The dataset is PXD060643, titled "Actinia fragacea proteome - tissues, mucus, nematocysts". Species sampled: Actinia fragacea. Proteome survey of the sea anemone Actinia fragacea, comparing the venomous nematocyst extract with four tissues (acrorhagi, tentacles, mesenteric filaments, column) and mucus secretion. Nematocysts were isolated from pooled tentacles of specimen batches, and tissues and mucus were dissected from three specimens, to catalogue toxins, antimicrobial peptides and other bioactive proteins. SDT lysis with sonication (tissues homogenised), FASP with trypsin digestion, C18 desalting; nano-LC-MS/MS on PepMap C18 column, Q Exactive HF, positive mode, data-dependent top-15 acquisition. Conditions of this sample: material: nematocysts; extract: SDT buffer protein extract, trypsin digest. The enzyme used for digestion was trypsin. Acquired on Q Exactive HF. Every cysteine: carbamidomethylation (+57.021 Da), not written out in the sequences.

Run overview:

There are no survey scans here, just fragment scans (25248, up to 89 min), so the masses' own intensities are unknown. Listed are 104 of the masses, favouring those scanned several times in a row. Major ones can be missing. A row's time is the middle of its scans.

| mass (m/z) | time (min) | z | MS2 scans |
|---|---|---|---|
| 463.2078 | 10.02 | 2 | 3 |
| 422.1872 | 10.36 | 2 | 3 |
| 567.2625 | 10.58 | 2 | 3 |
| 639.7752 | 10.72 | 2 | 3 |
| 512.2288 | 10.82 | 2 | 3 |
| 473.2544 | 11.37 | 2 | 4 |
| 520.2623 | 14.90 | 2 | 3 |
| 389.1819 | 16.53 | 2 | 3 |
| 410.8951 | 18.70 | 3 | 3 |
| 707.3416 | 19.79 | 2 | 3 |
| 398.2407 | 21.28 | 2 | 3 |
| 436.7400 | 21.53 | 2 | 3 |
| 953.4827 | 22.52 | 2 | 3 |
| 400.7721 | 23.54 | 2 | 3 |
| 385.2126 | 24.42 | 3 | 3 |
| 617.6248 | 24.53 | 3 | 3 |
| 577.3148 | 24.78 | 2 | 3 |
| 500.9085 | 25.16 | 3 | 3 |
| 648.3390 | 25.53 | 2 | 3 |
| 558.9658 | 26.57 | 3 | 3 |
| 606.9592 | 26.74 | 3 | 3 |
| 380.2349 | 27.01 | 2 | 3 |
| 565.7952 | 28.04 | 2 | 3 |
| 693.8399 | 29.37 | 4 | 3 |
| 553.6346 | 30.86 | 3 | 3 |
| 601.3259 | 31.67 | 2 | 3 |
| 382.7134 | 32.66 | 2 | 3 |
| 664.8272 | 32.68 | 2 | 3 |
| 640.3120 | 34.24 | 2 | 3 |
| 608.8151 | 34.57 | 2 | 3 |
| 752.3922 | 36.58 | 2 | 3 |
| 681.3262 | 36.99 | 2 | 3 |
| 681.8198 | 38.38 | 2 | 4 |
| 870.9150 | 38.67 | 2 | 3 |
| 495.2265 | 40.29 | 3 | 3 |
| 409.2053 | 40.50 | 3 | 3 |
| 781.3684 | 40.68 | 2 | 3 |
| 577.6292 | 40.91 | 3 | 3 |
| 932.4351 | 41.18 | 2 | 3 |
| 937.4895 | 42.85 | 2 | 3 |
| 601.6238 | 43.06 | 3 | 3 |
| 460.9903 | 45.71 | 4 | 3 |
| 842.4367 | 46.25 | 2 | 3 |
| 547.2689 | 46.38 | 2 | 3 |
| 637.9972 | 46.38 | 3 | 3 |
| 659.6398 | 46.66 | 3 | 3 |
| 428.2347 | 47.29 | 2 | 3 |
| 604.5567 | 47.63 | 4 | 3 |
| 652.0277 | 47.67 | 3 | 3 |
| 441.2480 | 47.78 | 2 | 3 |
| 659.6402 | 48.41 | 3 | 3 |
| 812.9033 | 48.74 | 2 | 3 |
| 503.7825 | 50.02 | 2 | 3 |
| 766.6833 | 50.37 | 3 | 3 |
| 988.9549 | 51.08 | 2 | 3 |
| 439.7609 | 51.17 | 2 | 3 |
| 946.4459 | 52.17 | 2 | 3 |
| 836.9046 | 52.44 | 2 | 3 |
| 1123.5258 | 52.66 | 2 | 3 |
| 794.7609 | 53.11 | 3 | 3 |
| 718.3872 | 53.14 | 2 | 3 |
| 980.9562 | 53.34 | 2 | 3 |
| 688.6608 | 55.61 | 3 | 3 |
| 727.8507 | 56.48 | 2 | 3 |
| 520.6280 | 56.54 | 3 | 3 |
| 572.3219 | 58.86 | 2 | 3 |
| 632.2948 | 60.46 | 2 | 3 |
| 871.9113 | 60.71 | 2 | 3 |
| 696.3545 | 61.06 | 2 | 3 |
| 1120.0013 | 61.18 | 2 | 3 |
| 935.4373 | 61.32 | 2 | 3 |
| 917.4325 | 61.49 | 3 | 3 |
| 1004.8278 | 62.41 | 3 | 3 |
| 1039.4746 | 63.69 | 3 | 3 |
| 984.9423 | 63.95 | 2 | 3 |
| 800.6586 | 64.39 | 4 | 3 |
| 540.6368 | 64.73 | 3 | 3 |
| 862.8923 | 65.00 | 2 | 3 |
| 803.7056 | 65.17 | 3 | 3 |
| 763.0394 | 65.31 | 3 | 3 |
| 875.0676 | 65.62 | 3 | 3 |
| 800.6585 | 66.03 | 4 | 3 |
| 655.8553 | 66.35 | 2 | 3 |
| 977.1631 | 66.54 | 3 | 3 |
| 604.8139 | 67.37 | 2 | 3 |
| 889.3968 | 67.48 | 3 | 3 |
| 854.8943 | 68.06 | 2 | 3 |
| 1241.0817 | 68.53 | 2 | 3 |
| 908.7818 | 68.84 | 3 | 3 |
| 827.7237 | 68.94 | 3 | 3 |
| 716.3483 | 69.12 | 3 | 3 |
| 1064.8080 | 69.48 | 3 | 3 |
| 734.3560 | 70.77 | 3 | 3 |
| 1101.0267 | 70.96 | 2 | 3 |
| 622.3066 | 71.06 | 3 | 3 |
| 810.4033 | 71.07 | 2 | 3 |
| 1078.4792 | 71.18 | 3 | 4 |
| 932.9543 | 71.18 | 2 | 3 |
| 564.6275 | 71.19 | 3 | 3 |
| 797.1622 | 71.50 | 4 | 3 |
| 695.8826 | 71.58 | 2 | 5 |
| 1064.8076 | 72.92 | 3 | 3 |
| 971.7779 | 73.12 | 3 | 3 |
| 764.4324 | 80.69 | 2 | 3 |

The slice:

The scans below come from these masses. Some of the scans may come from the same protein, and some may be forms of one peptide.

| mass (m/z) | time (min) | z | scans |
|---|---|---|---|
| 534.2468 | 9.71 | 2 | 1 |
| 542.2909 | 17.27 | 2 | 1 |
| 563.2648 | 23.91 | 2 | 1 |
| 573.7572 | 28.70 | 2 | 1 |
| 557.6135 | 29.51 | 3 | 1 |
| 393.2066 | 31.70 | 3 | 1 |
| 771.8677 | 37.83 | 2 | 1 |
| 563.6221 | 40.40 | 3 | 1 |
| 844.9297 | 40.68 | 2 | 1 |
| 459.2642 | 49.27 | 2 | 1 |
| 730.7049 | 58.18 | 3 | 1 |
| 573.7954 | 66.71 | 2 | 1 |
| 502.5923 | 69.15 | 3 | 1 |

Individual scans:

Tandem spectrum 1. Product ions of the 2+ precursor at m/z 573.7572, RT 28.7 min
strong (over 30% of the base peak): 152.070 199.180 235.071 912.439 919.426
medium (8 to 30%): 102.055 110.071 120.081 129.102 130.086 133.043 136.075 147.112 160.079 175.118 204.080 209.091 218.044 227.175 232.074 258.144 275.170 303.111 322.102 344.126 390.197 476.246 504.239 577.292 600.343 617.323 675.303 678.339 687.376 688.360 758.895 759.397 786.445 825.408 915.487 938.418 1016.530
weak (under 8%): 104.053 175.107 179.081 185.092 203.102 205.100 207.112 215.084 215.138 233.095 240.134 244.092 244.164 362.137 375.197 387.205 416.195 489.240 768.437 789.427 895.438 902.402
Likeliest peptide: unassigned
Part of the spectrum fits: IICAALNDQK [z=2] - y1 147.112, b2 227.175, y2 275.170, b3 387.205, y3 390.197, y4 504.239, y5 617.323, y6 688.360, y7 759.397, y8 919.426

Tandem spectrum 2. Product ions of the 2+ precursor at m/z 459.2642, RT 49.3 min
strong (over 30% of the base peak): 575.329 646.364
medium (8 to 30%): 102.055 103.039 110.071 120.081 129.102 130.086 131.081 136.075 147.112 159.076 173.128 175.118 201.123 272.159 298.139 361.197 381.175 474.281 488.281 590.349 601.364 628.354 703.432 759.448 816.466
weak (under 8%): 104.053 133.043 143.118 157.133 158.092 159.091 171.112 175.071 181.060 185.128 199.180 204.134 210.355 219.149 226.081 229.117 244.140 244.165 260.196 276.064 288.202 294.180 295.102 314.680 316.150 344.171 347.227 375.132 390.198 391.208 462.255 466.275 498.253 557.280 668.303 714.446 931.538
Likeliest peptide: TGIATLWR
Confidence: 0.50
Competing matches: TGLATLWR, probability 0.50
Protein: Uncharacterized protein LOC116294019 (LOC116294019, A0A6P8HLZ1, Actinia tenebrosa)
Peak identities, assuming the first:
131.081  a2
143.118  int GI-CO
157.133  int IA-CO
158.092  y1-NH3
159.076  b2
159.091  imm(W)
171.112  int GI
175.118  y1
185.128  int IA
244.165  a3
272.159  b3
314.680  y5-H2O++
344.171  y2-NH3
361.197  y2
474.281  y3
575.329  y4
628.354  y5-H2O
646.364  y5
759.448  y6
816.466  y7

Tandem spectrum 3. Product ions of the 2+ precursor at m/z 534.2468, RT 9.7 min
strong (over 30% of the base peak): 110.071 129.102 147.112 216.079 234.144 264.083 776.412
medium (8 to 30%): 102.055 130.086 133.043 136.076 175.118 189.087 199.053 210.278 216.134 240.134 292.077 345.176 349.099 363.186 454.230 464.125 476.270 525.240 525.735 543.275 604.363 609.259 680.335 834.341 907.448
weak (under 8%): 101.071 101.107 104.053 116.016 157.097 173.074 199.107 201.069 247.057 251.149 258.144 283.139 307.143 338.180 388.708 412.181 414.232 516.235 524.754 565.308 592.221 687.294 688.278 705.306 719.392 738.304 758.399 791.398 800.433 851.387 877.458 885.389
Likeliest peptide: CMGDKIESK
Confidence: 0.99
Protein: Propionyl-CoA carboxylase alpha chain, mitochondrial (LOC116286391, A0A6P8GWY6, Actinia tenebrosa)
Peak identities:
101.107  imm(K)
102.055  imm(E)
104.053  imm(M)
129.102  y1-H2O
130.086  y1-NH3
133.043  a1
147.112  y1
216.134  y2-H2O
234.144  y2
264.083  a2
292.077  b2
345.176  y3-H2O
349.099  b3
363.186  y3
388.708  y7++
414.232  int GDKI
454.230  y8++
464.125  b4
476.270  y4
525.240  p-H2O++
525.735  p-NH3++
592.221  b5
604.363  y5
687.294  b6-H2O
688.278  b6-NH3
705.306  b6
719.392  y6
758.399  y7-H2O
776.412  y7
834.341  b7
907.448  y8

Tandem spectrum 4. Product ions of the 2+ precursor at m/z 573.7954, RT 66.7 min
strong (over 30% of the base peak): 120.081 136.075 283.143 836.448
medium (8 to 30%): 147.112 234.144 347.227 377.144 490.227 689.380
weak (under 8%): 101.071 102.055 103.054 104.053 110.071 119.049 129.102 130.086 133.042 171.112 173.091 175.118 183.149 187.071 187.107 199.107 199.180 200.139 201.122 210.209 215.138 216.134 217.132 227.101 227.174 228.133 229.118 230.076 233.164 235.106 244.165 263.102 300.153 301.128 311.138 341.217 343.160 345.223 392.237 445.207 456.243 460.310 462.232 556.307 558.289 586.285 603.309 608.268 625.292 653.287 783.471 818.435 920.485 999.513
Likeliest peptide: FYFDNLLSK
Confidence: 0.99
Protein: calcium/calmodulin-dependent protein kinase (LOC116289403, A0A6P8HHX5, Actinia tenebrosa)
Peak identities:
120.081  imm(F)
129.102  y1-H2O
130.086  y1-NH3
136.075  imm(Y)
147.112  y1
199.180  int LL-CO
200.139  int NL-CO
201.122  int LS
216.134  y2-H2O
227.174  int LL
228.133  int NL
230.076  int DN
234.144  y2
235.106  int FD-CO
263.102  int FD
283.143  a2
311.138  b2
341.217  int NLL
343.160  int DNL
347.227  y3
377.144  int FDN
456.243  int DNLL
460.310  y4
490.227  int FDNL
689.380  y6
818.435  y7-H2O
836.448  y7
999.513  y8

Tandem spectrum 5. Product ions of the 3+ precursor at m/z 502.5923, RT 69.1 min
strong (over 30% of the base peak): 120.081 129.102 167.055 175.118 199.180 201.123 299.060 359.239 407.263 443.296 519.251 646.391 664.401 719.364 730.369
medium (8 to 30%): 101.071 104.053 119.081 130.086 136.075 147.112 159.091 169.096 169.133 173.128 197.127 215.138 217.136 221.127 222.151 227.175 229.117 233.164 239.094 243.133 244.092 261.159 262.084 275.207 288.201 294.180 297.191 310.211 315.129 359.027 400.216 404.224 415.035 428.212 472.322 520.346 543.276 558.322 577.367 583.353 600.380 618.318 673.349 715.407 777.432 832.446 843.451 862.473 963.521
Likeliest peptide: DLINSMLTVDQTR
Confidence: 0.99
Protein: calcium/calmodulin-dependent protein kinase (LOC116289403, A0A6P8HHX5, Actinia tenebrosa)
Peak identities:
101.071  imm(Q)
104.053  imm(M)
175.118  y1
201.123  a2
229.117  b2
404.224  y3
519.251  y4
543.276  b5
618.318  y5
719.364  y6
832.446  y7
Likely interfering peptide: AGGEIITFDQLALR [z=3] - y2 288.201, b4 315.129, y3 359.239, b5 428.212, y4 472.322, y5 600.380, y6 715.407, y7 862.473, y8 963.521

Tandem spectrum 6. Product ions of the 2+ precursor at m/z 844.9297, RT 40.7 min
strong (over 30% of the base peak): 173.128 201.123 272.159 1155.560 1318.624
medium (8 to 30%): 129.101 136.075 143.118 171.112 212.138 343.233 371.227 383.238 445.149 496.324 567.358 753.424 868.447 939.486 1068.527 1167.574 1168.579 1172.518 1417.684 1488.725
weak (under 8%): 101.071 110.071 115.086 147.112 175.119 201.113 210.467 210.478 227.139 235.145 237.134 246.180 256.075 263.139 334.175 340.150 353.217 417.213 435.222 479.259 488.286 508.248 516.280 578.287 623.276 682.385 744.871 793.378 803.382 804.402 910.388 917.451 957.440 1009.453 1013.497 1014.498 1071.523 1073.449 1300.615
Likeliest peptide: TVAVYSEADADALHVK
Confidence: 0.99
Protein: Propionyl-CoA carboxylase alpha chain, mitochondrial (LOC116286391, A0A6P8GWY6, Actinia tenebrosa)
Peak identities:
110.071  imm(H)
129.101  y1-H2O
136.075  imm(Y)
143.118  int VA-CO
147.112  y1
171.112  int VA
173.128  a2
201.123  b2
235.145  int VY-CO
237.134  int HV
246.180  y2
263.139  int VY
272.159  b3
334.175  int AVY
343.233  a4
353.217  b4-H2O
371.227  b4
383.238  y3
496.324  y4
516.280  b5-H2O
567.358  y5
578.287  y11++
682.385  y6
744.871  y14++
753.424  y7
868.447  y8
939.486  y9
1068.527  y10
1155.560  y11
1300.615  y12-H2O
1318.624  y12
1417.684  y13
1488.725  y14

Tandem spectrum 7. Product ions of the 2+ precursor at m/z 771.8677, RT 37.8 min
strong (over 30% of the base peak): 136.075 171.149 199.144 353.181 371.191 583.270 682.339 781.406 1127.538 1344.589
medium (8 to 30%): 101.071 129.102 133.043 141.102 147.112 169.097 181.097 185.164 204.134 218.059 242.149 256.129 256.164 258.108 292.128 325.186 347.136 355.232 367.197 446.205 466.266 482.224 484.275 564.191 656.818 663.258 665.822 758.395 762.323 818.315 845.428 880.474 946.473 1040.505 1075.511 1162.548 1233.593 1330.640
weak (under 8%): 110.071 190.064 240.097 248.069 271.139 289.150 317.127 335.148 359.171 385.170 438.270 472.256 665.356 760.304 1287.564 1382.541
Likeliest peptide: VVGCSCVVVTDYGK
Confidence: 0.99
Protein: 40S ribosomal protein S12 (LOC116295914, A0A6P8HWH4, Actinia tenebrosa)
Peak identities:
129.102  y1-H2O
133.043  imm(C(cam))
136.075  imm(Y)
147.112  y1
171.149  a2
190.064  int GC-CO
199.144  b2
204.134  y2
218.059  int GC
248.069  int CS
256.164  b3
317.127  int VGC
347.136  int SCV
359.171  int CVV
367.197  y3
446.205  int SCVV
482.224  y4
583.270  y5
663.258  b6
682.339  y6
762.323  b7
781.406  y7
880.474  y8
1040.505  y9
1127.538  y10
1287.564  y11
1344.589  y12

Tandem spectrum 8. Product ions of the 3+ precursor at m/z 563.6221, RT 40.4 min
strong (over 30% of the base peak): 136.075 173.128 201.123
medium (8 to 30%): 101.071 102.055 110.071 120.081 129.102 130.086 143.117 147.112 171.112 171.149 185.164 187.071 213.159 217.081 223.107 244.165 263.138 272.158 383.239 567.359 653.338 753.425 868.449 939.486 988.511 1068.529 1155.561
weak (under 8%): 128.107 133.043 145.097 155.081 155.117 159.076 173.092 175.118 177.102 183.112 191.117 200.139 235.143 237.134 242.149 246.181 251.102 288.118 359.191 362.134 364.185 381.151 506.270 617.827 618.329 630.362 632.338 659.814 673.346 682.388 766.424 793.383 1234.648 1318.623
Same neutral mass as scan 6, in a different charge state and at about the same time. Recurring here: that scan's y5, y6, y7, y8, y9, y10, y11 and y12.
Likeliest peptide: TVAVYSEADADALHVK
Confidence: 0.99
Protein: Propionyl-CoA carboxylase alpha chain, mitochondrial (LOC116286391, A0A6P8GWY6, Actinia tenebrosa)
Peak identities:
102.055  imm(E)
110.071  imm(H)
129.102  y1-H2O
130.086  y1-NH3
136.075  imm(Y)
143.117  int VA-CO
147.112  y1
159.076  int AD-CO
171.112  int VA
173.128  a2
183.112  b2-H2O
187.071  int AD
201.123  b2
217.081  int SE
223.107  int YS-CO
235.143  int VY-CO
237.134  int HV
244.165  a3
246.181  y2
251.102  int YS
263.138  int VY
272.158  b3
288.118  int SEA
383.239  y3
567.359  y5
659.814  y12++
682.388  y6
753.425  y7
868.449  y8
939.486  y9
1068.529  y10
1155.561  y11
1318.623  y12

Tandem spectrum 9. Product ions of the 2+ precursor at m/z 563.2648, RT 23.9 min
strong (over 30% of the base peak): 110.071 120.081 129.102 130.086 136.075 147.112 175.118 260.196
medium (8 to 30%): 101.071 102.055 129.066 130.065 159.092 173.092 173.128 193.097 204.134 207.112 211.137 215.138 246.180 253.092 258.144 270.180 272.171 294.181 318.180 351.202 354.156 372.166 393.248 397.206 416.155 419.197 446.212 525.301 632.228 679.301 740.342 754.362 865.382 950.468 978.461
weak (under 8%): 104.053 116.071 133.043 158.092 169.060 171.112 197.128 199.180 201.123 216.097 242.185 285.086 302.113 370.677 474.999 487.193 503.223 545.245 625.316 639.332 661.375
Likeliest peptide: SFHDTYDLK
Confidence: 0.85
Protein: calcium/calmodulin-dependent protein kinase (LOC116289403, A0A6P8HHX5, Actinia tenebrosa)
Peak identities:
110.071  imm(H)
120.081  imm(F)
129.102  y1-H2O
130.086  y1-NH3
136.075  imm(Y)
147.112  y1
207.112  a2
242.185  y2-H2O
260.196  y2
354.156  b3-H2O
372.166  b3
446.212  y7++
487.193  b4
639.332  y5
754.362  y6

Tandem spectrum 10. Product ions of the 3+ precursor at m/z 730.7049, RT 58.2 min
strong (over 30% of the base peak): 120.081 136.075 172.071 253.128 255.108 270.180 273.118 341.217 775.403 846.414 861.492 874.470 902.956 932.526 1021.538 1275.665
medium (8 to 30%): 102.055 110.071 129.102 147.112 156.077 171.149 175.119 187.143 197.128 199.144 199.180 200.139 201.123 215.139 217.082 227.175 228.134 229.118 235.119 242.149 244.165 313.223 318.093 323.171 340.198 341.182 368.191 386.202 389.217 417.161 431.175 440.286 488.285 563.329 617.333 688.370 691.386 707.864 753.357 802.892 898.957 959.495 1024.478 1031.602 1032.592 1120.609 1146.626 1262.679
Likeliest peptide: none found

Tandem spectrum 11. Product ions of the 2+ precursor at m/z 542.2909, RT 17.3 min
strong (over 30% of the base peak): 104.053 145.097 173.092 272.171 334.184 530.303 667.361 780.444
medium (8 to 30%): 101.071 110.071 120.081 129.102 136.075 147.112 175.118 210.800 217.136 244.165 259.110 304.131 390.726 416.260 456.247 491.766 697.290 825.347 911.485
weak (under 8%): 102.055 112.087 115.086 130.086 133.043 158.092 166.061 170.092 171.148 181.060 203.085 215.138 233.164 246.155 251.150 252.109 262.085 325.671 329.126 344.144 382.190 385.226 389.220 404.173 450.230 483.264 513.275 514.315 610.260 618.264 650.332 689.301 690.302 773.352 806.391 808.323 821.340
Likeliest peptide: TAMIHNGLAR
Confidence: 0.99
Protein: 40S ribosomal protein S12 (LOC116295914, A0A6P8HWH4, Actinia tenebrosa)
Peak identities:
104.053  imm(M)
110.071  imm(H)
112.087  imm(R-NH3)
145.097  a2
158.092  y1-NH3
173.092  b2
175.118  y1
203.085  int AM
246.155  y2
251.150  int IH
252.109  int HN
304.131  b3
325.671  y6-NH3++
334.184  y6++
382.190  int MIH
390.726  y7++
416.260  y4
456.247  y8++
491.766  y9++
513.275  y5-NH3
530.303  y5
650.332  y6-NH3
667.361  y6
780.444  y7
911.485  y8

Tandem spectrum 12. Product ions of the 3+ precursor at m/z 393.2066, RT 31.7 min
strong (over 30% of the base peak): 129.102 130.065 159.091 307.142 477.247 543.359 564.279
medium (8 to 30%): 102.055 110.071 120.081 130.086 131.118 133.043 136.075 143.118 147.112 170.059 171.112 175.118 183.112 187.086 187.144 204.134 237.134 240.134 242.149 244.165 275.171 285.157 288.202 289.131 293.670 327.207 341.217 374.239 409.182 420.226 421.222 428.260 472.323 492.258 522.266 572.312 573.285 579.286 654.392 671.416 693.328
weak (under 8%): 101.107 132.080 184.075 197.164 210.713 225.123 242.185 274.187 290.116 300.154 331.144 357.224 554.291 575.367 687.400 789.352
Likeliest peptide: KLGEWSGLCK
Confidence: 0.99
Protein: 40S ribosomal protein S12 (LOC116295914, A0A6P8HWH4, Actinia tenebrosa)
Peak identities:
101.107  a1
102.055  imm(E)
129.102  y1-H2O
130.086  y1-NH3
133.043  imm(C(cam))
147.112  y1
159.091  imm(W)
242.185  b2
289.131  y2-H2O
290.116  y2-NH3
300.154  int LGE
307.142  y2
331.144  int GLC
420.226  y3
477.247  y4
564.279  y5
Likely interfering peptide: HVGDLGNIVAGK [z=3] - y2 204.134, b2 237.134, y3 275.171, y4 374.239, b4 409.182, b5 522.266, b6 579.286, b7 693.328

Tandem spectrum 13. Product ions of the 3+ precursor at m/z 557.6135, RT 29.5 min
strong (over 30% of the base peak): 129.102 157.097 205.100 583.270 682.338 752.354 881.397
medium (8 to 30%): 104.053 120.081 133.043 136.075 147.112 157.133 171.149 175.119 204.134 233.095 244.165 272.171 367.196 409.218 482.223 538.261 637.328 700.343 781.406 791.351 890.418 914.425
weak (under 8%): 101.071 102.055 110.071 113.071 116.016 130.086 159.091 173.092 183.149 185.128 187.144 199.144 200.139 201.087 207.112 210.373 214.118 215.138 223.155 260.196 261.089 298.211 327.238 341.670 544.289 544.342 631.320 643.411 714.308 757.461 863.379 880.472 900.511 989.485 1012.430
Compared with scan 7, this peptide measures about 128.10 Da heavier. Shared peaks include scan 7's y1, y2, y3, y4, y5, y6, y7 and y8. Moved by the same mass: scan 7's b2 to 327.238 (b3 here), b6 to 791.351 (b7 here), b7 to 890.418 (b8 here).
Likeliest peptide: KVVGCSCVVVTDYGK
Confidence: 0.99
Protein: 40S ribosomal protein S12 (LOC116295914, A0A6P8HWH4, Actinia tenebrosa)
Peak identities:
129.102  y1-H2O
130.086  y1-NH3
133.043  imm(C(cam))
136.075  imm(Y)
147.112  y1
204.134  y2
298.211  int VVV
327.238  b3
341.670  y6++
367.196  y3
482.223  y4
544.289  b5
583.270  y5
631.320  b6
682.338  y6
781.406  y7
791.351  b7
880.472  y8
890.418  b8
989.485  b9

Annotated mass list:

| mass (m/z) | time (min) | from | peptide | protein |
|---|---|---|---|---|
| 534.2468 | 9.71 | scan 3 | CMGDKIESK | Propionyl-CoA carboxylase alpha chain, mitochondrial (A0A6P8GWY6) |
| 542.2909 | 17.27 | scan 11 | TAMIHNGLAR | 40S ribosomal protein S12 (A0A6P8HWH4) |
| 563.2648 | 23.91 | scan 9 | SFHDTYDLK | calcium/calmodulin-dependent protein kinase (A0A6P8HHX5) |
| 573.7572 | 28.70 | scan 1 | not assigned | - |
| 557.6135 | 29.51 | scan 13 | KVVGCSCVVVTDYGK | 40S ribosomal protein S12 (A0A6P8HWH4) |
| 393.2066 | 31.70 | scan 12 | KLGEWSGLCK | 40S ribosomal protein S12 (A0A6P8HWH4) |
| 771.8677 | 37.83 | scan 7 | VVGCSCVVVTDYGK | 40S ribosomal protein S12 (A0A6P8HWH4) |
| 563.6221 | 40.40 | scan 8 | TVAVYSEADADALHVK | Propionyl-CoA carboxylase alpha chain, mitochondrial (A0A6P8GWY6) |
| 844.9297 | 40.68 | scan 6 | TVAVYSEADADALHVK | Propionyl-CoA carboxylase alpha chain, mitochondrial (A0A6P8GWY6) |
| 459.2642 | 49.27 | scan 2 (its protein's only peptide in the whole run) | TGIATLWR (I or L uncertain) | Uncharacterized protein LOC116294019 (A0A6P8HLZ1) (rests on one peptide) |
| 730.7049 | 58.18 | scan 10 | not assigned | - |
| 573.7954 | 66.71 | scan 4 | FYFDNLLSK | calcium/calmodulin-dependent protein kinase (A0A6P8HHX5) |
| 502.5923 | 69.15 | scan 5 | DLINSMLTVDQTR | calcium/calmodulin-dependent protein kinase (A0A6P8HHX5) |

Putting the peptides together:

- Scans 3, 6 and 8: 2 peptides of Propionyl-CoA carboxylase alpha chain, mitochondrial (LOC116286391, A0A6P8GWY6, Actinia tenebrosa). These scans cover residues 73-88 and 157-165 of its 718 residues.
- Scans 4, 5 and 9: 3 peptides of calcium/calmodulin-dependent protein kinase (LOC116289403, A0A6P8HHX5, Actinia tenebrosa). These scans cover residues 9-17, 247-259 and 425-433 of its 506 residues.
- Scans 7, 11, 12 and 13: 4 peptides of 40S ribosomal protein S12 (LOC116295914, A0A6P8HWH4, Actinia tenebrosa). These scans cover residues 31-40, 91-100 and 109-123 of its 141 residues.